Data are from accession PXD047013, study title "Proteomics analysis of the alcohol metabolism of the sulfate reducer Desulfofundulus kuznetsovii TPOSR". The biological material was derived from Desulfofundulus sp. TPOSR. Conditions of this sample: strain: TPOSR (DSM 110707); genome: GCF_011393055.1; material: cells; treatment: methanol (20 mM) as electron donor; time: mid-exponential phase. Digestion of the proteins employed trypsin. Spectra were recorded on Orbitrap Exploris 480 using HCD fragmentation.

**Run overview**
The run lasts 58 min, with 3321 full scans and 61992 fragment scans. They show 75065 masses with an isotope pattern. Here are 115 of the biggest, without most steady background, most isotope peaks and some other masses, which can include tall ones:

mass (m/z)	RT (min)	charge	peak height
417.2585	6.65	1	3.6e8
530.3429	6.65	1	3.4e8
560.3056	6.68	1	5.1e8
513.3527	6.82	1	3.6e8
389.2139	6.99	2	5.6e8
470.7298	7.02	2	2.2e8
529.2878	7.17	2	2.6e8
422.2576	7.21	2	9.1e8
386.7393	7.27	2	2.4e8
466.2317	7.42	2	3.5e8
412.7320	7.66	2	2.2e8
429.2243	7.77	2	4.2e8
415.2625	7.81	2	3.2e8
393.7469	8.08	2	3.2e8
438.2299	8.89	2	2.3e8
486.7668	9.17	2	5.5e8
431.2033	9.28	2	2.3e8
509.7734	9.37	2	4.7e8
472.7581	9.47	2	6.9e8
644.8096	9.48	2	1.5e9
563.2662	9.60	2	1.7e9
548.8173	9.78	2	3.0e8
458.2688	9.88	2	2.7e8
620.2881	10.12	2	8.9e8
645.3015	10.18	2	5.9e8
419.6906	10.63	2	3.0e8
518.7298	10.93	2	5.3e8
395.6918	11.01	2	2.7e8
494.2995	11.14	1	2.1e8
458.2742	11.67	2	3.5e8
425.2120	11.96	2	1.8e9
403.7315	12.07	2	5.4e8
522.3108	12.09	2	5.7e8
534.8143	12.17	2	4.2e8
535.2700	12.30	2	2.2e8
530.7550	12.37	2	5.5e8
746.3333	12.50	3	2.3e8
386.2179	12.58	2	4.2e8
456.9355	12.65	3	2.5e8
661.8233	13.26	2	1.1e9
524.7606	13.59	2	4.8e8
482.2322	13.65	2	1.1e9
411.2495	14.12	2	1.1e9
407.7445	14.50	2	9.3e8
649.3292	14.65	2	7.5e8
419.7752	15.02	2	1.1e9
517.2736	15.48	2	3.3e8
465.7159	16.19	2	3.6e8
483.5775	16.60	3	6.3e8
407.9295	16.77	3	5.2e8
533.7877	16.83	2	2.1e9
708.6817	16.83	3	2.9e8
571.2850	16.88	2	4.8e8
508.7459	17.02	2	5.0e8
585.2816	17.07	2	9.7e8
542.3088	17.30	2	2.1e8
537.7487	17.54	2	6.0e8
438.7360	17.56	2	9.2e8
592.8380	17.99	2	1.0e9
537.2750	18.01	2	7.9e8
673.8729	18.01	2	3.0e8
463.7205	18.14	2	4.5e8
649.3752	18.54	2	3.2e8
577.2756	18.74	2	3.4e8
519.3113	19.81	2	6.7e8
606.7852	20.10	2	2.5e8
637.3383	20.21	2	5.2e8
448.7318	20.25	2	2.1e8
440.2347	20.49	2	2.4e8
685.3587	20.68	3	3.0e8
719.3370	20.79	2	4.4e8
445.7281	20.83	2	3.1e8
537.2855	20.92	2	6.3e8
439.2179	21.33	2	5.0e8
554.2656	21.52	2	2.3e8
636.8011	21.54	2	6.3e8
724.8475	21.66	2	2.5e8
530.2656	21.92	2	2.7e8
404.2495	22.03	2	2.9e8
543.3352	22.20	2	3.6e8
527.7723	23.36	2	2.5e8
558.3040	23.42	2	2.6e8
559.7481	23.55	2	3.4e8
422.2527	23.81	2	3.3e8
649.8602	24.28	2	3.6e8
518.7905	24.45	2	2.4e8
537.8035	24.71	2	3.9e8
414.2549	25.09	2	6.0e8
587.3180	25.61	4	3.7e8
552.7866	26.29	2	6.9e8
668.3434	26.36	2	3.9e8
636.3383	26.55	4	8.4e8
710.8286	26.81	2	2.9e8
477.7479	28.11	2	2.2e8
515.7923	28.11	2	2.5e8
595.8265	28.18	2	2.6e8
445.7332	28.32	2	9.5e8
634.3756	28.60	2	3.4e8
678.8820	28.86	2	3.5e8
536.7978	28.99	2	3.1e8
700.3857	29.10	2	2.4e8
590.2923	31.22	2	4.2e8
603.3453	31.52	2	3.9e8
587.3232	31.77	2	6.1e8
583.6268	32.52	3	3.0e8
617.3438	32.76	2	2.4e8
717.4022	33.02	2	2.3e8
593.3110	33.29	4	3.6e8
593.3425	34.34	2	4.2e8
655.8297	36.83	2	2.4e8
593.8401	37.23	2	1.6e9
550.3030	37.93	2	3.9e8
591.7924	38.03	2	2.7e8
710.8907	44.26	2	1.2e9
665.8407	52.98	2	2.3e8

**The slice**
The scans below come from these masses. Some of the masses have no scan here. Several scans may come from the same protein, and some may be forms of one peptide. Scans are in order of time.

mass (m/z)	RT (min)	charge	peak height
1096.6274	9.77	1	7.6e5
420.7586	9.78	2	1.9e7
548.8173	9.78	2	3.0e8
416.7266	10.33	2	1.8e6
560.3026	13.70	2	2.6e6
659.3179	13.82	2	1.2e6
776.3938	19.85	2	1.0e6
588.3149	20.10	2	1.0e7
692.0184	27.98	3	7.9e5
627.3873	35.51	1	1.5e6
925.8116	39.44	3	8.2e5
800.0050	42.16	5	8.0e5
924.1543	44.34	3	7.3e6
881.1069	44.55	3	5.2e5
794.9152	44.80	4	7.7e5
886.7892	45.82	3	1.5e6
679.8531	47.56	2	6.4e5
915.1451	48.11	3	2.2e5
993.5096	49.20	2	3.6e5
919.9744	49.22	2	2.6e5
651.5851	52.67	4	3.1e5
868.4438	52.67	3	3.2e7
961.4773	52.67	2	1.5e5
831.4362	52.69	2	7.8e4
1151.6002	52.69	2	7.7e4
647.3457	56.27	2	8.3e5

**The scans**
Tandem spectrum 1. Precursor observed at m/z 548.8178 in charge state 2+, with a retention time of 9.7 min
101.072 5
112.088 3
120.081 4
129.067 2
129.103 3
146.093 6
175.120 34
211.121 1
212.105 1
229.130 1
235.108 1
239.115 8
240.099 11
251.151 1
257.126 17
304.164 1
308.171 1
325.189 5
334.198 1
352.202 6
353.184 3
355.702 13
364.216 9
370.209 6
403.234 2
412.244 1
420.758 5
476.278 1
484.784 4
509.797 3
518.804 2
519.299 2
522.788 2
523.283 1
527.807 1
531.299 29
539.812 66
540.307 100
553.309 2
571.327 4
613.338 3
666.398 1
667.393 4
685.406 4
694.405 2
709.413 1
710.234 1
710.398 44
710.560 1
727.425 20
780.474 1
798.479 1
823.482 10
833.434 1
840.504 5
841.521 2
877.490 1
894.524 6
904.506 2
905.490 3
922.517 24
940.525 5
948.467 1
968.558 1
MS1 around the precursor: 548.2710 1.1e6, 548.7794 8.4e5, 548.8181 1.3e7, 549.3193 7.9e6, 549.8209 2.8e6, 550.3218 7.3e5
Rank 1: QQIPARVER
Certainty: confident
Fragment annotation: 101.072 [a1]; 112.088 [imm(R-NH3)]; 175.120 [y1]; 229.130 [a2]; 239.115 [b2-H2O]; 240.099 [b2-NH3]; 257.126 [b2]; 304.164 [y2]; 352.202 [b3-H2O]; 353.184 [b3-NH3]; 355.702 [y6-NH3++]; 364.216 [y6++]; 370.209 [b3]; 403.234 [y3]; 412.244 [y7-NH3++]; 420.758 [y7++]; 476.278 [y8-NH3++]; 484.784 [y8++]; 539.812 [prec-H2O++]; 540.307 [prec-NH3++]; 553.309 [internal PARVE]; 613.338 [y5-NH3]; 694.405 [b6]; 709.413 [y6-H2O]; 710.398 [y6-NH3]; 727.425 [y6]; 823.482 [y7-NH3]; 840.504 [y7]; 894.524 [a8]; 904.506 [b8-H2O]; 905.490 [b8-NH3]; 922.517 [b8]; 968.558 [y8]

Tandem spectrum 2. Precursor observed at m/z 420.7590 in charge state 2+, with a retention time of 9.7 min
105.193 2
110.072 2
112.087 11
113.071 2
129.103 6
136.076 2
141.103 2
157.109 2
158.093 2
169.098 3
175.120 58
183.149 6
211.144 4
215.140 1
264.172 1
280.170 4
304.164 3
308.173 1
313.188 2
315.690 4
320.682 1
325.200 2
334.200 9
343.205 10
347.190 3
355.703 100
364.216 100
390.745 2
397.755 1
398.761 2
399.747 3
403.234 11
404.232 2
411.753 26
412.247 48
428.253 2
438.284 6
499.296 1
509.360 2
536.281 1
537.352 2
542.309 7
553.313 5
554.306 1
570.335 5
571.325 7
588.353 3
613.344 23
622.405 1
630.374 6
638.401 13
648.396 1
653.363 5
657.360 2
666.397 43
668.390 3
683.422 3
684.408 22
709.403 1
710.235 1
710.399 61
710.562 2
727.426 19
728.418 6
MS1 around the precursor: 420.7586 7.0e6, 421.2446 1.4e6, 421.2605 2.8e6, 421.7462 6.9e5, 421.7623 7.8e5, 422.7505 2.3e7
Relative to scan 1, this peptide measures about 256.12 Da lighter. The two peak together, so the shorter may have broken off the longer in the ion source. The peaks in common include scan 1's y1, y2, y3, y6 and y6++. Moved by the same mass: scan 1's b6 to 438.284 (b4 here), b8 to 666.397 (b6 here).
Rank 1: IPARVER
Certainty: confident
Fragment annotation: 112.087 [imm(R-NH3)]; 141.103 [internal PA-CO]; 157.109 [y1-H2O]; 158.093 [y1-NH3]; 169.098 [internal PA]; 175.120 [y1]; 183.149 [a2]; 211.144 [b2]; 264.172 [b3-H2O]; 280.170 [y4++]; 304.164 [y2]; 315.690 [y5++]; 325.200 [internal PAR]; 355.703 [y6-NH3++]; 364.216 [y6++]; 403.234 [y3]; 411.753 [prec-H2O++]; 412.247 [prec-NH3++]; 438.284 [b4]; 509.360 [a5]; 537.352 [b5]; 542.309 [y4-NH3]; 553.313 [internal PARVE]; 613.344 [y5-NH3]; 630.374 [y5]; 638.401 [a6]; 666.397 [b6]; 710.399 [y6-NH3]; 727.426 [y6]

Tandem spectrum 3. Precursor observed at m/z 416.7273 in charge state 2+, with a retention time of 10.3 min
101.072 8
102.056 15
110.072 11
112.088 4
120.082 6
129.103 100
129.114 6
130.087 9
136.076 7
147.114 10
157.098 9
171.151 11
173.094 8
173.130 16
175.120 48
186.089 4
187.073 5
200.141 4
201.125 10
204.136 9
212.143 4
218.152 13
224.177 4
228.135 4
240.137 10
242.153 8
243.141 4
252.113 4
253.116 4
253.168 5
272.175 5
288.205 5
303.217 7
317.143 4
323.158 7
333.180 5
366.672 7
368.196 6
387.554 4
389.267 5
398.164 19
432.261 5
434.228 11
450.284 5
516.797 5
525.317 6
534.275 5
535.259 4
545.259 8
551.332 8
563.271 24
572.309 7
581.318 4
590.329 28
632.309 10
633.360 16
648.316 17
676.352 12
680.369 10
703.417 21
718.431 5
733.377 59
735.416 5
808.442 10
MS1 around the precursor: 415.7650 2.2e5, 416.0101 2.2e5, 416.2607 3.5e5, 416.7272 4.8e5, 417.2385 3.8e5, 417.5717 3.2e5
Rank 1: VGIETEGK
Certainty: confident
Fragment annotation: 102.056 [imm(E)]; 129.103 [a2]; 130.087 [y1-NH3]; 147.114 [y1]; 157.098 [b2]; 204.136 [y2]; 333.180 [y3]; 434.228 [y4]; 545.259 [y5-H2O]; 563.271 [y5]; 676.352 [y6]; 733.377 [y7]

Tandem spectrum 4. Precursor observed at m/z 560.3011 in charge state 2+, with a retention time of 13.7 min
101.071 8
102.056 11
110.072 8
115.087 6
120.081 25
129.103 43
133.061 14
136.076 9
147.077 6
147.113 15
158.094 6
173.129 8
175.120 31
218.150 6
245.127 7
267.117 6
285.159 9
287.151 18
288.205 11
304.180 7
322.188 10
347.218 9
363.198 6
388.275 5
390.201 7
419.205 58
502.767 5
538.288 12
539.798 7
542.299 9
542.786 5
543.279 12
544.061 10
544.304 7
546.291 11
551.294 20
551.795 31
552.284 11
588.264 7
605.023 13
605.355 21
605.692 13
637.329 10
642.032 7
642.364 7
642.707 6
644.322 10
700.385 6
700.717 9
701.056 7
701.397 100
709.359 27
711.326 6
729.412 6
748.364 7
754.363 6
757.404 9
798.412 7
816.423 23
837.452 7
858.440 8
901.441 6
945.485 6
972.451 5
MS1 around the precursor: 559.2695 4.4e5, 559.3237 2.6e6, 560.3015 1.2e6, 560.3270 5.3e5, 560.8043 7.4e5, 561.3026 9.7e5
Rank 1: FRDPQLTSR
Certainty: confident
Fragment annotation: 101.071 [imm(Q)]; 120.081 [imm(F)]; 158.094 [y1-NH3]; 175.120 [y1]; 245.127 [y2-NH3]; 287.151 [b2-NH3]; 304.180 [b2]; 363.198 [y3]; 419.205 [b3]; 551.294 [prec-H2O++]; 551.795 [prec-NH3++]; 644.322 [b5]; 701.397 [y6]; 729.412 [a6]; 757.404 [b6]; 798.412 [y7-H2O]; 816.423 [y7]; 858.440 [b7]; 945.485 [b8]

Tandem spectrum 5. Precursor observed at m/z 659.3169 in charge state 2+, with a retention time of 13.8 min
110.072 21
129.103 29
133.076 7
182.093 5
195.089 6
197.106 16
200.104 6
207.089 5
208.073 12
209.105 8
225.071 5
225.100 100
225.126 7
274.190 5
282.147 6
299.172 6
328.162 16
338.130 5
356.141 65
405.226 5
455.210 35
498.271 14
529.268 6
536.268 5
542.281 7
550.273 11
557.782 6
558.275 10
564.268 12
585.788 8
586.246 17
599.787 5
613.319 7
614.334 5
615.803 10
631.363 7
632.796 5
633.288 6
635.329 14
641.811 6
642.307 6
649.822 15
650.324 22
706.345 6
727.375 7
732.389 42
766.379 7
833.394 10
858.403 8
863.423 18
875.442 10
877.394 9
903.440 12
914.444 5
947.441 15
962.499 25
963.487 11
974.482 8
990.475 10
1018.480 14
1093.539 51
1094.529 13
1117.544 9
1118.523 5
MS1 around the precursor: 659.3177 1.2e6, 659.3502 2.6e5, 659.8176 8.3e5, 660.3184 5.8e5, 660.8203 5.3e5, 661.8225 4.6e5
Rank 1: SHMVMPHGIHAT
Certainty: confident
Fragment annotation: 110.072 [imm(H)]; 195.089 [internal HG]; 197.106 [a2]; 207.089 [b2-H2O]; 209.105 [internal HA]; 225.100 [b2]; 328.162 [y3]; 338.130 [b3-H2O]; 356.141 [b3]; 405.226 [internal PHGI]; 455.210 [b4]; 498.271 [y5]; 564.268 [b10++]; 586.246 [b5]; 599.787 [b11++]; 615.803 [y11++]; 635.329 [y6]; 732.389 [y7]; 863.423 [y8]; 877.394 [b8]; 962.499 [y9]; 990.475 [b9]; 1093.539 [y10]

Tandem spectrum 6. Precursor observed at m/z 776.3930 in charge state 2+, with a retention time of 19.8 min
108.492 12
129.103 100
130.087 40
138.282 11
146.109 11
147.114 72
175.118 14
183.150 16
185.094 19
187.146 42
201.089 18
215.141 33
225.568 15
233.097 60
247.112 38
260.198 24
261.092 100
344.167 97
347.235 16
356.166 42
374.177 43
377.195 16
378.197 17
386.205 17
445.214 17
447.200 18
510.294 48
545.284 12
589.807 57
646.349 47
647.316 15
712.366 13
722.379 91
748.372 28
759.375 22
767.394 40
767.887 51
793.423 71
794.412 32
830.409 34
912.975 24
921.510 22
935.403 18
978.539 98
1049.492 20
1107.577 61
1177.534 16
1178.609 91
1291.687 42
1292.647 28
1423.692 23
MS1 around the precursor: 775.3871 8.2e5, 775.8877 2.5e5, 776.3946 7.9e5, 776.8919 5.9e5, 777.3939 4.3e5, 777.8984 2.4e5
Rank 1: EMIAEGKAPDYSIK
Certainty: confident
Fragment annotation: 129.103 [y1-H2O]; 130.087 [y1-NH3]; 147.114 [y1]; 201.089 [internal AE]; 233.097 [a2]; 260.198 [y2]; 261.092 [b2]; 347.235 [y3]; 356.166 [b3-H2O]; 374.177 [b3]; 386.205 [internal AEGK]; 445.214 [b4]; 510.294 [y4]; 545.284 [y10-H2O++]; 589.807 [y11++]; 646.349 [y12++]; 722.379 [y6]; 759.375 [b7]; 767.394 [prec-H2O++]; 767.887 [prec-NH3++]; 793.423 [y7]; 830.409 [b8]; 921.510 [y8]; 978.539 [y9]; 1107.577 [y10]; 1178.609 [y11]; 1291.687 [y12]

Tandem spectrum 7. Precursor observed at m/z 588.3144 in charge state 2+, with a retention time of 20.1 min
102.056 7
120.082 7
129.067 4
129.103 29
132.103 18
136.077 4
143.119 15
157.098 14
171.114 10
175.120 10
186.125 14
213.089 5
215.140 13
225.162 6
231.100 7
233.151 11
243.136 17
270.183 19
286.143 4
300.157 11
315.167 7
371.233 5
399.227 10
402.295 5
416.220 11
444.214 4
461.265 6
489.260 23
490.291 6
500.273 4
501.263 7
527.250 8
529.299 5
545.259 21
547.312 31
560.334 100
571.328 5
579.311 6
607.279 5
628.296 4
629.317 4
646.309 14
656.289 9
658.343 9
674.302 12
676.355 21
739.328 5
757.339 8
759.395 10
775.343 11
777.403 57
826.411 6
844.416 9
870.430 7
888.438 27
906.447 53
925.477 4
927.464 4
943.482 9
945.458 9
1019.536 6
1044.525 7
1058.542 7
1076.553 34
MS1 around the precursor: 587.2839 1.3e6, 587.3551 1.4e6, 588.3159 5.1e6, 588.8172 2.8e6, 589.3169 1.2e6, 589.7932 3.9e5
Relative to scan 3, the neutral mass is about 343.17 Da heavier. The peaks in common include that scan's b2. Moved by the same mass: that scan's y1 to 490.291 (y4 here), y2 to 547.312 (y5 here), y3 to 676.355 (y6 here), y4 to 777.403 (y7 here), y5 to 906.447 (y8 here).
Rank 1: VGIETEGKETL
Certainty: confident
Fragment annotation: 102.056 [imm(E)]; 129.103 [a2]; 132.103 [y1]; 143.119 [internal GI-CO]; 157.098 [b2]; 171.114 [internal GI]; 186.125 [internal GK]; 213.089 [internal ET-H2O]; 215.140 [y2-H2O]; 231.100 [internal ET]; 233.151 [y2]; 243.136 [internal IE]; 270.183 [b3]; 300.157 [internal GIE]; 315.167 [internal EGK]; 371.233 [a4]; 399.227 [b4]; 416.220 [internal TEGK]; 444.214 [internal EGKE]; 490.291 [y4]; 500.273 [b5]; 501.263 [y9-H2O++]; 529.299 [y5-H2O]; 547.312 [y5]; 579.311 [prec-H2O++]; 629.317 [b6]; 658.343 [y6-H2O]; 676.355 [y6]; 759.395 [y7-H2O]; 777.403 [y7]; 888.438 [y8-H2O]; 906.447 [y8]; 925.477 [b9-H2O]; 943.482 [b9]; 1019.536 [y9]; 1044.525 [b10]; 1058.542 [y10-H2O]; 1076.553 [y10]

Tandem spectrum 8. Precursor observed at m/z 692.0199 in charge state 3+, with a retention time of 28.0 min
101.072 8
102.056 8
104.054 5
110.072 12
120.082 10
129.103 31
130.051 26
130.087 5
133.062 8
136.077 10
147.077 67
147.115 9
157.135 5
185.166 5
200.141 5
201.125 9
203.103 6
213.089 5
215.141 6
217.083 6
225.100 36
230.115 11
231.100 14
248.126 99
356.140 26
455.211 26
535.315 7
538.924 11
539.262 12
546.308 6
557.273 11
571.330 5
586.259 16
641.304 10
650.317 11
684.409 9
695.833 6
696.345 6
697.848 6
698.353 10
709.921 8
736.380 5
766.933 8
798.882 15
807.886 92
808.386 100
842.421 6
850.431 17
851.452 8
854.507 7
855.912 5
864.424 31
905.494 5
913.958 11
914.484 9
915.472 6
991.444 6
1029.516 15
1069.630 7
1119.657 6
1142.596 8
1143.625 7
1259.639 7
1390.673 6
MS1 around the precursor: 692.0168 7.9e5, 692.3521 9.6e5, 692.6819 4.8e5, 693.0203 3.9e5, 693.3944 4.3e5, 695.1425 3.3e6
Relative to scan 5, the neutral mass is about 756.42 Da heavier. Shared peaks include that scan's b2, b3, b4 and b5.
Rank 1: SHMVMPHGIHATISDLVTQ
Certainty: fairly confident
Fragment annotation: 101.072 [imm(Q)]; 104.054 [imm(M)]; 110.072 [imm(H)]; 130.051 [y1-NH3]; 147.077 [y1]; 201.125 [internal IS]; 215.141 [internal TI]; 225.100 [b2]; 230.115 [y2-H2O]; 231.100 [y2-NH3]; 248.126 [y2]; 356.140 [b3]; 455.211 [b4]; 586.259 [b5]; 641.304 [b12-H2O++]; 650.317 [b12++]; 697.848 [b13-H2O++]; 698.353 [b13-H2O++ isotope]; 736.380 [y14-NH3++]; 798.882 [b15-H2O++]; 807.886 [b15++]; 808.386 [b15++ isotope]; 851.452 [y16-NH3++]; 864.424 [b16++]; 913.958 [b17++]

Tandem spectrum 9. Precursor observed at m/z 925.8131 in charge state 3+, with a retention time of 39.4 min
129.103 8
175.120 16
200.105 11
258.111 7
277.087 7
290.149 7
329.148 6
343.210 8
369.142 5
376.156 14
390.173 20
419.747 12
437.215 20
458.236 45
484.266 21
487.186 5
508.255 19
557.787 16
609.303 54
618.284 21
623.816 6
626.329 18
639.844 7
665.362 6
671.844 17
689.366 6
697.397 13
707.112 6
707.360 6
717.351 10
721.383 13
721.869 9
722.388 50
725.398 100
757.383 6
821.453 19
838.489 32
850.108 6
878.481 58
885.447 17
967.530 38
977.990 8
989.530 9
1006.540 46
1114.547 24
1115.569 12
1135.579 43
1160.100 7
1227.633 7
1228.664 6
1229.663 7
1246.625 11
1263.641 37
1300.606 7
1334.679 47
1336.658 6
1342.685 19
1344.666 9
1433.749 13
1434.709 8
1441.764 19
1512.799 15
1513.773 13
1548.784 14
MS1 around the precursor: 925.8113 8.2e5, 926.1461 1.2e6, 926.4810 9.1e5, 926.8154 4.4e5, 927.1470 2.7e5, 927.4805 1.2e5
Rank 1: RSVDPAVLEM(ox)IDVAQEQGVITAFDR
Certainty: confident
Fragment annotation: 175.120 [y1]; 200.105 [internal AQ]; 258.111 [internal QE]; 277.087 [internal EM(ox)]; 290.149 [y2]; 329.148 [internal AQE]; 343.210 [b3]; 376.156 [internal M(ox)ID]; 390.173 [internal LEM(ox)]; 419.747 [b8++]; 437.215 [y3]; 458.236 [b4]; 484.266 [b9++]; 508.255 [y4]; 557.787 [b10++]; 609.303 [y5]; 623.816 [y11-NH3++]; 626.329 [b6]; 671.844 [b12++]; 721.383 [b13++]; 722.388 [y6]; 725.398 [b7]; 821.453 [y7]; 838.489 [b8]; 878.481 [y8]; 885.447 [b16++]; 967.530 [b9]; 977.990 [b18++]; 1006.540 [y9]; 1114.547 [b10]; 1135.579 [y10]; 1227.633 [b11]; 1246.625 [y11-NH3]; 1263.641 [y11]; 1334.679 [y12]; 1342.685 [b12]; 1433.749 [y13]; 1441.764 [b13]; 1512.799 [b14]; 1548.784 [y14]

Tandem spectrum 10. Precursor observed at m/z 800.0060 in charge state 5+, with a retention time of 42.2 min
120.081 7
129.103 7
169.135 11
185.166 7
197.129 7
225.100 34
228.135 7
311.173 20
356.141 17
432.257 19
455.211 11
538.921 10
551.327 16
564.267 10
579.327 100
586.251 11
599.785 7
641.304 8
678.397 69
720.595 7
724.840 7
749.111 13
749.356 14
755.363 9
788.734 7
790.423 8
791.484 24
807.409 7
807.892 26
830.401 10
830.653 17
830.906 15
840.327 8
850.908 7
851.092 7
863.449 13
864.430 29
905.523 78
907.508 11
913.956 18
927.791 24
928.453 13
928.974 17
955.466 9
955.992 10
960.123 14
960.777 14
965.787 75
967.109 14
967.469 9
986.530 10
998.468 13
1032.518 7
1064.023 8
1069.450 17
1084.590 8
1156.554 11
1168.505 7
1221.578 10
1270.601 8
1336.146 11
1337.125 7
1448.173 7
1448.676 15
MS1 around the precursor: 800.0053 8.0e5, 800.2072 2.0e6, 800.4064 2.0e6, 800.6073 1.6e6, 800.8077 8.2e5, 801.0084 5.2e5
Relative to scan 8, this peptide measures about 1921.96 Da heavier. The peaks in common include that scan's b2, b3, b4, b5, b15++, b16++ and b17++.
Rank 1: SHMVMPHGIHATISDLVTQAHVGMDNDPVNLVFSAVR
Certainty: confident
Fragment annotation: 120.081 [imm(F)]; 169.135 [internal PV-CO]; 197.129 [internal PV]; 225.100 [b2]; 228.135 [internal NL]; 311.173 [internal PVN]; 356.141 [b3]; 432.257 [y4]; 455.211 [b4]; 538.921 [b15+++]; 551.327 [y10++]; 564.267 [b10++]; 579.327 [y5]; 586.251 [b5]; 599.785 [b11++]; 641.304 [b12-H2O++]; 678.397 [y6]; 791.484 [y7]; 807.409 [b23+++]; 807.892 [b15++]; 851.092 [b24+++]; 864.430 [b16++]; 905.523 [y8]; 913.956 [b17++]; 955.466 [b18-H2O++]; 965.787 [b27+++]; 1064.023 [b20++]; 1448.173 [b27++]; 1448.676 [b27++ isotope]

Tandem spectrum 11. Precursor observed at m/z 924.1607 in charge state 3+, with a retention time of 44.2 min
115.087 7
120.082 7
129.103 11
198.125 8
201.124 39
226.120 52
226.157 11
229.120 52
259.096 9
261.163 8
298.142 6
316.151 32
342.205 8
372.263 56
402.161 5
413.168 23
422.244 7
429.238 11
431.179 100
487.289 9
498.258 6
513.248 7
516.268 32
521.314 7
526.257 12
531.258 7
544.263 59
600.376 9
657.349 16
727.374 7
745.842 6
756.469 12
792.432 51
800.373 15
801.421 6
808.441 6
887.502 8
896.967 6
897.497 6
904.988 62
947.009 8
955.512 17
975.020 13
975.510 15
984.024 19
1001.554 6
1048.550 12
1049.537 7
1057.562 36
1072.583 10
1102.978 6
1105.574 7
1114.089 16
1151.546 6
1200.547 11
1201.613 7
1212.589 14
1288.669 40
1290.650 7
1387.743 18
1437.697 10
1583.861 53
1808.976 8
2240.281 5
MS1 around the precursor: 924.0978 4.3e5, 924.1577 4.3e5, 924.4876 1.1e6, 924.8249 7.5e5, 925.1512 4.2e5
Rank 1: DLSDIIFGTPQPVVSEANMGVLDPKK
Certainty: fairly confident
Fragment annotation: 120.082 [imm(F)]; 129.103 [y1-H2O]; 198.125 [internal PQ-CO]; 201.124 [a2]; 226.120 [internal PQ]; 226.157 [internal PK]; 229.120 [b2]; 261.163 [internal IF]; 298.142 [b3-H2O]; 316.151 [b3]; 342.205 [internal DII]; 372.263 [y3]; 402.161 [internal SEAN]; 413.168 [b4-H2O]; 422.244 [internal PQPV]; 429.238 [internal LSDI]; 431.179 [b4]; 487.289 [y4]; 516.268 [a5]; 521.314 [internal PQPVV]; 526.257 [b5-H2O]; 544.263 [b5]; 600.376 [y5]; 657.349 [b6]; 756.469 [y7]; 792.432 [y15++]; 887.502 [y8]; 904.988 [y17++]; 947.009 [y18-NH3++]; 955.512 [y18++]; 975.020 [y19-H2O++]; 975.510 [y19-NH3++]; 984.024 [y19++]; 1001.554 [y9]; 1048.550 [y20-H2O++]; 1057.562 [y20++]; 1072.583 [y10]; 1105.574 [y21-NH3++]; 1114.089 [y21++]; 1201.613 [y11]; 1288.669 [y12]; 1387.743 [y13]; 1583.861 [y15]; 1808.976 [y17]

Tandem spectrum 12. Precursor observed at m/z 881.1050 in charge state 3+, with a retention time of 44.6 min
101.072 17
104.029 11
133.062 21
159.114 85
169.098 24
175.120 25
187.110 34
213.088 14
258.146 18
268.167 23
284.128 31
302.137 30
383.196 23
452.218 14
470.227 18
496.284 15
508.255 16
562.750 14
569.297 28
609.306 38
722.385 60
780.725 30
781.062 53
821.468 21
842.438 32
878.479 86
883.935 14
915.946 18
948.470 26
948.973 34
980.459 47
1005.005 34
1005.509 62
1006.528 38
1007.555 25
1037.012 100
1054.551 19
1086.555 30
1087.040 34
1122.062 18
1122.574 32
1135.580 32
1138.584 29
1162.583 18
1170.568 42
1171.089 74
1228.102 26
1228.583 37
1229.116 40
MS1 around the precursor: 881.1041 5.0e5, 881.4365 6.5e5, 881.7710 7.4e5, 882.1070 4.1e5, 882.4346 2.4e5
Against scan 9, the neutral mass is about 134.12 Da lighter. The peaks in common include scan 9's y1, y4, y5, y6, y7, y8, y9 and y10.
Rank 1: SVDPAVLEM(ox)IDVAQEQGVITAFDR and a sodium ion in place of a proton (+21.982 Da), position not fixed by the fragments
Certainty: fairly confident
Fragment annotation: 101.072 [imm(Q)]; 159.114 [a2]; 169.098 [b2-H2O]; 175.120 [y1]; 187.110 [b2]; 213.088 [internal DP]; 268.167 [internal PAV]; 284.128 [b3-H2O]; 302.137 [b3]; 383.196 [internal VDPA]; 452.218 [b5-H2O]; 470.227 [b5]; 508.255 [y4]; 569.297 [b6]; 609.306 [y5]; 722.385 [y6]; 780.725 [y21+++]; 781.062 [y21+++ isotope]; 821.468 [y7]; 842.438 [y15++]; 878.479 [y8]; 915.946 [y16++]; 948.470 [y17-CH4SO++]; 948.973 [y17-CH4SO++ isotope]; 980.459 [y17++]; 1005.005 [y18-CH4SO++]; 1005.509 [y18-CH4SO++ isotope]; 1006.528 [y9]; 1007.555 [b10-CH4SO]; 1037.012 [y18++]; 1086.555 [y19++]; 1122.062 [y20++]; 1135.580 [y10]; 1138.584 [y21-CH4SO++]; 1170.568 [y21++]; 1228.102 [y22++]

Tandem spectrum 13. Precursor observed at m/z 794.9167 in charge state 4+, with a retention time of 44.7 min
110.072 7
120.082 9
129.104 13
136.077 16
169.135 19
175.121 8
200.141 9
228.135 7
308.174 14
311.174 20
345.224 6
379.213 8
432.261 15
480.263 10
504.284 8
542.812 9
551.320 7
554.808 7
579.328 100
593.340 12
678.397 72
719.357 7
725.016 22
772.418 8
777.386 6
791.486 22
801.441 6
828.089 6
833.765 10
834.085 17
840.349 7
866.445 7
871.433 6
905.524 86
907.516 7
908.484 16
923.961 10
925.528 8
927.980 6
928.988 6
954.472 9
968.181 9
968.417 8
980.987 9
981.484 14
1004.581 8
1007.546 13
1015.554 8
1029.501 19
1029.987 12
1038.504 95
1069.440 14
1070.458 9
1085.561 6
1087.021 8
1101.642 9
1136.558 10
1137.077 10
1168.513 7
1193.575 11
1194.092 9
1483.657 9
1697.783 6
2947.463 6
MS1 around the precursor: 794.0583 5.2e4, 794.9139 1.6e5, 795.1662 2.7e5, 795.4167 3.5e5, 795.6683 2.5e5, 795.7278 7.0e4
Relative to scan 10, this peptide measures about 819.36 Da lighter. Recurring here: that scan's y4, y5, y6, y7, y8 and y10++. Moved by the same mass, divided by the ion's charge: that scan's b17++ to 504.284 (b10++ here), b27++ to 1038.504 (b20++ here).
Rank 1: GIHATISDLVTQAHVGMDNDPVNLVFSAVR
Certainty: confident
Fragment annotation: 110.072 [imm(H)]; 120.082 [imm(F)]; 175.121 [y1]; 200.141 [internal NL-CO]; 228.135 [internal NL]; 308.174 [b3]; 311.174 [internal PVN]; 345.224 [y3]; 379.213 [b4]; 432.261 [y4]; 480.263 [b5]; 504.284 [b10++]; 542.812 [y10-NH3++]; 551.320 [y10++]; 554.808 [b11++]; 579.328 [y5]; 593.340 [b6]; 678.397 [y6]; 725.016 [b21+++]; 772.418 [b15++]; 777.386 [b8-H2O]; 791.486 [y7]; 866.445 [b17++]; 905.524 [y8]; 908.484 [b9]; 923.961 [b18++]; 980.987 [b19++]; 981.484 [b19++ isotope]; 1004.581 [y9]; 1007.546 [b10]; 1029.501 [b20-H2O++]; 1029.987 [b20-NH3++]; 1038.504 [b20++]; 1087.021 [b21++]; 1101.642 [y10]; 1136.558 [b22++]; 1193.575 [b23++]

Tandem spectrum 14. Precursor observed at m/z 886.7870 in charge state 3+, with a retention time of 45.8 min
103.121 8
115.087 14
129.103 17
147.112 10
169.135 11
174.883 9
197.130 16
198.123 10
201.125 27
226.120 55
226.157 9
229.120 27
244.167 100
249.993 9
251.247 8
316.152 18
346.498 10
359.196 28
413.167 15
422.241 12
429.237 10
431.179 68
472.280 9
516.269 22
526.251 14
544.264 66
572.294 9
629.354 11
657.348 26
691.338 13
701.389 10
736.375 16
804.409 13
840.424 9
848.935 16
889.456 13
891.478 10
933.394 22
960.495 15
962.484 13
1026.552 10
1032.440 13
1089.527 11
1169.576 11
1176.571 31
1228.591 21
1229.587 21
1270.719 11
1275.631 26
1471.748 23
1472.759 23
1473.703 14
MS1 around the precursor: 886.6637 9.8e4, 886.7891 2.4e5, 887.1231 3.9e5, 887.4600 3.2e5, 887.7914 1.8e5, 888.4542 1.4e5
Compared with scan 11, the neutral mass is about 112.12 Da lighter. The peaks in common include that scan's b2, b3, b4, b5 and b6. Shifted by that mass, divided by the ion's charge: that scan's y12 to 1176.571 (y11 here), y13 to 1275.631 (y12 here), y15 to 1471.748 (y14 here), y15++ to 736.375 (y14++ here), y17++ to 848.935 (y16++ here).
Rank 1: DLSDIIFGTPQPVVSEANM(ox)GVLDPK
Certainty: confident
Fragment annotation: 129.103 [y1-H2O]; 147.112 [y1]; 169.135 [internal PV-CO]; 197.130 [internal PV]; 198.123 [internal PQ-CO]; 201.125 [a2]; 226.120 [internal PQ]; 226.157 [y2-H2O]; 229.120 [b2]; 244.167 [y2]; 316.152 [b3]; 359.196 [y3]; 413.167 [b4-H2O]; 422.241 [internal PQPV]; 429.237 [internal LSDI]; 431.179 [b4]; 472.280 [y4]; 516.269 [a5]; 526.251 [b5-H2O]; 544.264 [b5]; 629.354 [a6]; 657.348 [b6]; 736.375 [y14++]; 804.409 [b7]; 840.424 [y16-NH3++]; 848.935 [y16++]; 889.456 [y8]; 960.495 [y9]; 962.484 [b9]; 1089.527 [y10]; 1169.576 [b11-H2O]; 1176.571 [y11]; 1275.631 [y12]; 1471.748 [y14]; 1472.759 [y14 isotope]

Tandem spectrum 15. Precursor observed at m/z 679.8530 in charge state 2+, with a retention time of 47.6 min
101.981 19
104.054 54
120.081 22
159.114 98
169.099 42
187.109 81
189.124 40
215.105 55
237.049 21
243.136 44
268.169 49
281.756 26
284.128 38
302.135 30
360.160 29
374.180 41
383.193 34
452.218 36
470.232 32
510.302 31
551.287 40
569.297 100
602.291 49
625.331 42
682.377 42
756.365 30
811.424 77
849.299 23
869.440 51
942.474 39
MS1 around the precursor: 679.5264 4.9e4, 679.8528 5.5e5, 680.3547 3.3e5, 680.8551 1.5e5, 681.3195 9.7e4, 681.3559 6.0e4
Relative to scan 12, the neutral mass is about 1282.60 Da lighter. The peaks in common include that scan's b2, b3, b5 and b6.
Rank 1: SVDPAVLEMIDVA
Certainty: fairly confident
Close rivals: SVDPAVLEMLDVA (doubtful)
Fragment annotation (best match): 104.054 [imm(M)]; 159.114 [a2]; 169.099 [b2-H2O]; 187.109 [b2]; 189.124 [y2]; 215.105 [internal VD]; 243.136 [internal LE]; 268.169 [internal PAV]; 284.128 [b3-H2O]; 302.135 [b3]; 360.160 [internal MID]; 374.180 [internal LEM]; 383.193 [internal VDPA]; 452.218 [b5-H2O]; 470.232 [b5]; 551.287 [b6-H2O]; 569.297 [b6]; 682.377 [b7]; 811.424 [b8]; 942.474 [b9]

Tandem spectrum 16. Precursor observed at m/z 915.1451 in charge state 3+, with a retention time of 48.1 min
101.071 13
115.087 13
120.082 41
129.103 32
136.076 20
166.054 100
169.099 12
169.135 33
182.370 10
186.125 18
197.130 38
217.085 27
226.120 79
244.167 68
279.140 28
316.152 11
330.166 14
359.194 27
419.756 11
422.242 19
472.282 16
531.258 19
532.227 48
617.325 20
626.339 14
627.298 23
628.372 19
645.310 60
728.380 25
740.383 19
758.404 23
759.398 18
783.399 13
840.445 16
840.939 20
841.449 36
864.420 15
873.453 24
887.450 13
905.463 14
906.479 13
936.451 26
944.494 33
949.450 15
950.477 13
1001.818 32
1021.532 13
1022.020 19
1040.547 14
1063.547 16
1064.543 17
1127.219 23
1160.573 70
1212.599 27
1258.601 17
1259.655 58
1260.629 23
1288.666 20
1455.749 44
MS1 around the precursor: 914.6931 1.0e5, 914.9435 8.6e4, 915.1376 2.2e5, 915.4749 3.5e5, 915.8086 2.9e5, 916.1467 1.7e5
Relative to scan 14, this peptide measures about 85.07 Da heavier. Recurring here: scan 14's y2, y3 and y4.
Rank 1: TDLSDIIFGTPQPVVSEANMGVLDPK
Certainty: fairly confident
Fragment annotation: 101.071 [imm(Q)]; 120.082 [imm(F)]; 129.103 [y1-H2O]; 169.135 [internal PV-CO]; 197.130 [internal PV]; 217.085 [b2]; 226.120 [internal PQ]; 244.167 [y2]; 316.152 [internal DLS]; 330.166 [b3]; 359.194 [y3]; 422.242 [internal PQPV]; 472.282 [y4]; 532.227 [b5]; 627.298 [b6-H2O]; 628.372 [y6]; 645.310 [b6]; 728.380 [y14++]; 740.383 [b7-H2O]; 758.404 [b7]; 759.398 [y7]; 783.399 [y15-H2O++]; 840.939 [y16++]; 873.453 [y8]; 887.450 [b8-H2O]; 905.463 [b8]; 944.494 [y9]; 1063.547 [b10]; 1064.543 [b10 isotope]; 1160.573 [b11]; 1259.655 [y12]; 1288.666 [b12]; 1455.749 [y14]

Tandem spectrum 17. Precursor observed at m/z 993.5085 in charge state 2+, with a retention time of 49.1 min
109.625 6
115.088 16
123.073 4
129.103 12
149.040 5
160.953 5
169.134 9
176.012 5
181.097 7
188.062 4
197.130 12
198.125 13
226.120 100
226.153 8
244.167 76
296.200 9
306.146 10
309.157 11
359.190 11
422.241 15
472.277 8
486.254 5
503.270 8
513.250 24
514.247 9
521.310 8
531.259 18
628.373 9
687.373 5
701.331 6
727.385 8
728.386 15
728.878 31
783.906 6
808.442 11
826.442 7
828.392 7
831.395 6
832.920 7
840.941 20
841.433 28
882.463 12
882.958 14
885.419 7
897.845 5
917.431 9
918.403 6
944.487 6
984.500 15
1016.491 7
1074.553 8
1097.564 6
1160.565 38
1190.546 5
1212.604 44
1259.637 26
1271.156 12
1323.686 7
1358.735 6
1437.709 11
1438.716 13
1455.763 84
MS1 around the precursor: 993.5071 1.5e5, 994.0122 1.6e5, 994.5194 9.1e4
Against scan 16, the neutral mass is about 757.41 Da lighter. Recurring here: scan 16's y3, y4, y6, y9, y12, y14, y14++ and y16++. Shifted by that mass: that scan's b12 to 531.259 (b5 here).
Rank 1: FGTPQPVVSEANMGVLDPK
Certainty: confident
Fragment annotation: 129.103 [y1-H2O]; 169.134 [internal PV-CO]; 197.130 [internal PV]; 198.125 [internal PQ-CO]; 226.120 [internal PQ]; 244.167 [y2]; 296.200 [internal PVV]; 306.146 [b3]; 359.190 [y3]; 422.241 [internal PQPV]; 472.277 [y4]; 513.250 [b5-H2O]; 521.310 [internal PQPVV]; 531.259 [b5]; 628.373 [y6]; 727.385 [b7]; 728.386 [y14++]; 783.906 [y15-NH3++]; 808.442 [b8-H2O]; 826.442 [b8]; 840.941 [y16++]; 882.463 [y17-H2O++]; 882.958 [y17-NH3++]; 944.487 [y9]; 984.500 [prec-H2O++]; 1160.565 [y11]; 1259.637 [y12]; 1438.716 [y14-NH3]; 1455.763 [y14]

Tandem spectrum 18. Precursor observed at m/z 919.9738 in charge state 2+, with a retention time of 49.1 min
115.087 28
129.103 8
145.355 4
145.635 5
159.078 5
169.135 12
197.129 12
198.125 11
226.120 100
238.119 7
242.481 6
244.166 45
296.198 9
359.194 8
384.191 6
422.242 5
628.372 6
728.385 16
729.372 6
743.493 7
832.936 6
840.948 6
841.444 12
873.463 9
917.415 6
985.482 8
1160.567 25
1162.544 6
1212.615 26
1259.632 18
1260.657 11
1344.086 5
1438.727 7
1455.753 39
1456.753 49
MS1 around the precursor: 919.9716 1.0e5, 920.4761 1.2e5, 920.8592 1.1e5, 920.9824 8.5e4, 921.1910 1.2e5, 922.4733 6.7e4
Relative to scan 17, the neutral mass is about 147.07 Da lighter. The two peak together, so the shorter may have broken off the longer in the ion source. Shared peaks include that scan's y2, y3, y6, y11, y12, y14, y14++ and y16++. Shifted by that mass: that scan's b3 to 159.078 (b2 here), b5 to 384.191 (b4 here).
Rank 1: GTPQPVVSEANMGVLDPK
Certainty: fairly confident
Fragment annotation: 129.103 [y1-H2O]; 159.078 [b2]; 238.119 [b3-H2O]; 244.166 [y2]; 296.198 [internal PVV]; 359.194 [y3]; 384.191 [b4]; 422.242 [internal PQPV]; 628.372 [y6]; 728.385 [y14++]; 840.948 [y16++]; 873.463 [y8]; 1160.567 [y11]; 1259.632 [y12]; 1438.727 [y14-NH3]; 1455.753 [y14]; 1456.753 [y14 isotope]

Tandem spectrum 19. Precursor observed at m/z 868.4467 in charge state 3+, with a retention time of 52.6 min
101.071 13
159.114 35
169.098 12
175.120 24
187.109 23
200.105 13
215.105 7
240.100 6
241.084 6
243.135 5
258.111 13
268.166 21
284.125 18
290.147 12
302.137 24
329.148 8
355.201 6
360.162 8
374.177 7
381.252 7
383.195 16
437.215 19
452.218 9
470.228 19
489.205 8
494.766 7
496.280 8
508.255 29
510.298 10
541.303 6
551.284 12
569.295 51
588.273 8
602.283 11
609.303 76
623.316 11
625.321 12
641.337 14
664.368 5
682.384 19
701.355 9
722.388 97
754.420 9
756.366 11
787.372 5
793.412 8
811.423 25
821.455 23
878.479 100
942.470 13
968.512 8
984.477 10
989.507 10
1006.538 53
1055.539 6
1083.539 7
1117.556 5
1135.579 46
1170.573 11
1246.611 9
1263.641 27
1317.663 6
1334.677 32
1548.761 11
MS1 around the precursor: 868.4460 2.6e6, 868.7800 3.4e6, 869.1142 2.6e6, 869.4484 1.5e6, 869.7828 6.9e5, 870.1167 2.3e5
Against scan 15, the neutral mass is about 1244.63 Da heavier. Recurring here: that scan's b2, b3, b5, b6, b7, b8 and b9.
Rank 1: SVDPAVLEMIDVAQEQGVITAFDR
Certainty: confident
Fragment annotation: 101.071 [imm(Q)]; 159.114 [a2]; 169.098 [b2-H2O]; 175.120 [y1]; 187.109 [b2]; 200.105 [internal AQ]; 215.105 [internal VD]; 240.100 [internal QE-H2O]; 243.135 [internal LE]; 258.111 [internal QE]; 268.166 [internal PAV]; 284.125 [b3-H2O]; 290.147 [y2]; 302.137 [b3]; 329.148 [internal AQE]; 360.162 [internal MID]; 374.177 [internal LEM]; 381.252 [internal PAVL]; 383.195 [internal VDPA]; 437.215 [y3]; 452.218 [b5-H2O]; 470.228 [b5]; 489.205 [internal EMID]; 494.766 [y9-H2O++]; 508.255 [y4]; 510.298 [internal PAVLE]; 541.303 [a6]; 551.284 [b6-H2O]; 569.295 [b6]; 609.303 [y5]; 623.316 [y11-H2O++]; 641.337 [internal PAVLEM]; 664.368 [b7-H2O]; 682.384 [b7]; 722.388 [y6]; 793.412 [b8-H2O]; 811.423 [b8]; 821.455 [y7]; 878.479 [y8]; 942.470 [b9]; 989.507 [y9-NH3]; 1006.538 [y9]; 1135.579 [y10]; 1170.573 [b11]; 1246.611 [y11-NH3]; 1263.641 [y11]; 1334.677 [y12]; 1548.761 [y14]

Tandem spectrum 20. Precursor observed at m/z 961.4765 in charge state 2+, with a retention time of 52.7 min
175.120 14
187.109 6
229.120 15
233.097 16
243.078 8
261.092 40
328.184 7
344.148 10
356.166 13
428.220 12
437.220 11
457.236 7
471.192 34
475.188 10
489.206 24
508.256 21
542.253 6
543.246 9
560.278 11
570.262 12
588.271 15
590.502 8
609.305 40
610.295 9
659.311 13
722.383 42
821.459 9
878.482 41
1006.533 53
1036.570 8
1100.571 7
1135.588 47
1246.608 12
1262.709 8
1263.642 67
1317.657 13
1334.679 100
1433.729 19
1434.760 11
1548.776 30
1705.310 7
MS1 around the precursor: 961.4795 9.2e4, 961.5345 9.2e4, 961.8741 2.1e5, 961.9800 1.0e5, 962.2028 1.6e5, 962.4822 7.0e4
Compared with scan 19, the neutral mass is about 681.38 Da lighter. The two peak together, so the shorter may have broken off the longer in the ion source. Shared peaks include that scan's y6, y7, y8, y9, y10, y11, y12 and y14. Shifted by that mass: that scan's b9 to 261.092 (b2 here).
Rank 1: EMIDVAQEQGVITAFDR
Certainty: confident
Fragment annotation: 175.120 [y1]; 229.120 [internal ID]; 233.097 [a2]; 243.078 [b2-H2O]; 261.092 [b2]; 356.166 [b3-H2O]; 428.220 [internal VAQE]; 437.220 [y3]; 471.192 [b4-H2O]; 489.206 [b4]; 508.256 [y4]; 560.278 [a5]; 570.262 [b5-H2O]; 588.271 [b5]; 609.305 [y5]; 659.311 [b6]; 722.383 [y6]; 821.459 [y7]; 878.482 [y8]; 1006.533 [y9]; 1135.588 [y10]; 1246.608 [y11-NH3]; 1263.642 [y11]; 1317.657 [y12-NH3]; 1334.679 [y12]; 1548.776 [y14]

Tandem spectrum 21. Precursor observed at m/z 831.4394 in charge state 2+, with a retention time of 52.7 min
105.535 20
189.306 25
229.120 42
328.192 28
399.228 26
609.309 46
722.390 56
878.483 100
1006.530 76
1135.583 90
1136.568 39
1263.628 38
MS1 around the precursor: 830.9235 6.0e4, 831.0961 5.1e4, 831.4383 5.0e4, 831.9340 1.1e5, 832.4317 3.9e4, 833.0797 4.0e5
Against scan 20, this peptide measures about 260.07 Da lighter. The two peak together, so the shorter may have broken off the longer in the ion source. The peaks in common include that scan's y5, y6, y8, y9, y10 and y11. Moved by the same mass: that scan's b5 to 328.192 (b3 here), b6 to 399.228 (b4 here).
Rank 1: IDVAQEQGVITAFDR
Certainty: fairly confident
Fragment annotation: 229.120 [b2]; 328.192 [b3]; 399.228 [b4]; 609.309 [y5]; 722.390 [y6]; 878.483 [y8]; 1006.530 [y9]; 1135.583 [y10]; 1263.628 [y11]

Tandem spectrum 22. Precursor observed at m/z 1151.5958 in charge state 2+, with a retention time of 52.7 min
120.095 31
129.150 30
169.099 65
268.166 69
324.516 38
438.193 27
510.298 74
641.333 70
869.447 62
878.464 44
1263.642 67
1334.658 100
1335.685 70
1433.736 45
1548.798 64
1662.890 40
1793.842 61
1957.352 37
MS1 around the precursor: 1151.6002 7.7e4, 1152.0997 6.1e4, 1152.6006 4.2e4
Against scan 19, this peptide measures about 301.14 Da lighter. The two peak together, so the shorter may have broken off the longer in the ion source. Recurring here: scan 19's y8, y11 and y12. Shifted by that mass: that scan's b9 to 641.333 (b6 here), b11 to 869.447 (b8 here).
Rank 1: PAVLEMIDVAQEQGVITAFDR
Certainty: fairly confident
Fragment annotation: 169.099 [b2]; 268.166 [b3]; 510.298 [b5]; 641.333 [b6]; 869.447 [b8]; 878.464 [y8]; 1263.642 [y11]; 1334.658 [y12]; 1433.736 [y13]

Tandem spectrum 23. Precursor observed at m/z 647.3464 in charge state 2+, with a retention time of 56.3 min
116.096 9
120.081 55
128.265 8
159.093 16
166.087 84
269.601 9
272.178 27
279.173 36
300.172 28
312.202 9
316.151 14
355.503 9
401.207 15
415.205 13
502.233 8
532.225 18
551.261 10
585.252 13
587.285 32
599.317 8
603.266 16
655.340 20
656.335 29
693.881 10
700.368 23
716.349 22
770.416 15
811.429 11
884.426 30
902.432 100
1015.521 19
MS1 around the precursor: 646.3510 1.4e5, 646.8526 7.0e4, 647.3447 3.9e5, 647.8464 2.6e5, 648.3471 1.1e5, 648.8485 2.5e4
Rank 1: WIATDLSDIIF
Certainty: confident
Fragment annotation: 120.081 [imm(F)]; 159.093 [imm(W)]; 166.087 [y1]; 272.178 [a2]; 279.173 [y2]; 300.172 [b2]; 316.151 [internal DLS]; 401.207 [internal IATD]; 587.285 [b5]; 700.368 [b6]; 884.426 [b8-H2O]; 902.432 [b8]; 1015.521 [b9]

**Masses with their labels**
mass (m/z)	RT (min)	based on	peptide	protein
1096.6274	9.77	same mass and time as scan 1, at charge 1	QQIPARVER	Carbon monoxide dehydrogenase (A0A1M6DNC7)
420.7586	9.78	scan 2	IPARVER	Carbon monoxide dehydrogenase (A0A1M6DNC7)
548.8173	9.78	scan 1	QQIPARVER	Carbon monoxide dehydrogenase (A0A1M6DNC7)
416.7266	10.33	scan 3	VGIETEGK	Carbon monoxide dehydrogenase (A0A1M6DNC7)
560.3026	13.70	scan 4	FRDPQLTSR	Carbon monoxide dehydrogenase (A0A1M6DNC7)
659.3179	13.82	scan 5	SHMVMPHGIHAT	Carbon monoxide dehydrogenase (A0A1M6DNC7)
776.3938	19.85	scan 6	EMIAEGKAPDYSIK	Carbon monoxide dehydrogenase (A0A1M6DNC7)
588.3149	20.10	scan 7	VGIETEGKETL	Carbon monoxide dehydrogenase (A0A1M6DNC7)
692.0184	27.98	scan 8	SHMVMPHGIHATISDLVTQ	Carbon monoxide dehydrogenase (A0A1M6DNC7)
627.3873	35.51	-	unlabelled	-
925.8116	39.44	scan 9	RSVDPAVLEM(ox)IDVAQEQGVITAFDR	Carbon monoxide dehydrogenase (A0A1M6DNC7)
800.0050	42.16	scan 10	SHMVMPHGIHATISDLVTQAHVGMDNDPVNLVFSAVR	Carbon monoxide dehydrogenase (A0A1M6DNC7)
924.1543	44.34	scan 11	DLSDIIFGTPQPVVSEANMGVLDPKK	Carbon monoxide dehydrogenase (A0A1M6DNC7)
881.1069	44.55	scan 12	SVDPAVLEM(ox)IDVAQEQGVITAFDR and a sodium ion in place of a proton (+21.982 Da), position not fixed by the fragments	Carbon monoxide dehydrogenase (A0A1M6DNC7)
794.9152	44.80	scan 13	GIHATISDLVTQAHVGMDNDPVNLVFSAVR	Carbon monoxide dehydrogenase (A0A1M6DNC7)
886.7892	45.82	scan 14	DLSDIIFGTPQPVVSEANM(ox)GVLDPK	Carbon monoxide dehydrogenase (A0A1M6DNC7)
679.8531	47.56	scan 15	SVDPAVLEMIDVA	Carbon monoxide dehydrogenase (A0A1M6DNC7)
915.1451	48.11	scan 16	TDLSDIIFGTPQPVVSEANMGVLDPK	Carbon monoxide dehydrogenase (A0A1M6DNC7)
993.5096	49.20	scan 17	FGTPQPVVSEANMGVLDPK	Carbon monoxide dehydrogenase (A0A1M6DNC7)
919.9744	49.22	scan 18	GTPQPVVSEANMGVLDPK	Carbon monoxide dehydrogenase (A0A1M6DNC7)
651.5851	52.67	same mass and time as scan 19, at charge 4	SVDPAVLEMIDVAQEQGVITAFDR	Carbon monoxide dehydrogenase (A0A1M6DNC7)
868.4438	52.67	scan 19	SVDPAVLEMIDVAQEQGVITAFDR	Carbon monoxide dehydrogenase (A0A1M6DNC7)
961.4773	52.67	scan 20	EMIDVAQEQGVITAFDR	Carbon monoxide dehydrogenase (A0A1M6DNC7)
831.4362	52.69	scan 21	IDVAQEQGVITAFDR	Carbon monoxide dehydrogenase (A0A1M6DNC7)
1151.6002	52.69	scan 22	PAVLEMIDVAQEQGVITAFDR	Carbon monoxide dehydrogenase (A0A1M6DNC7)
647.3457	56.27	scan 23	WIATDLSDIIF	Carbon monoxide dehydrogenase (A0A1M6DNC7)

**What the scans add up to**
- Scans 1, 2, 3, 4, 5, 6, 7, 8, 9, 10, 11, 12, 13, 14, 15, 16, 17, 18, 19, 20, 21, 22 and 23: 22 peptides of Carbon monoxide dehydrogenase (SAMN02745219_00981, A0A1M6DNC7, Desulfofundulus thermosubterraneus). These scans cover residues 4-12, 28-52, 126-139, 151-161, 190-198, 201-237 and 247-276 of its 673 residues.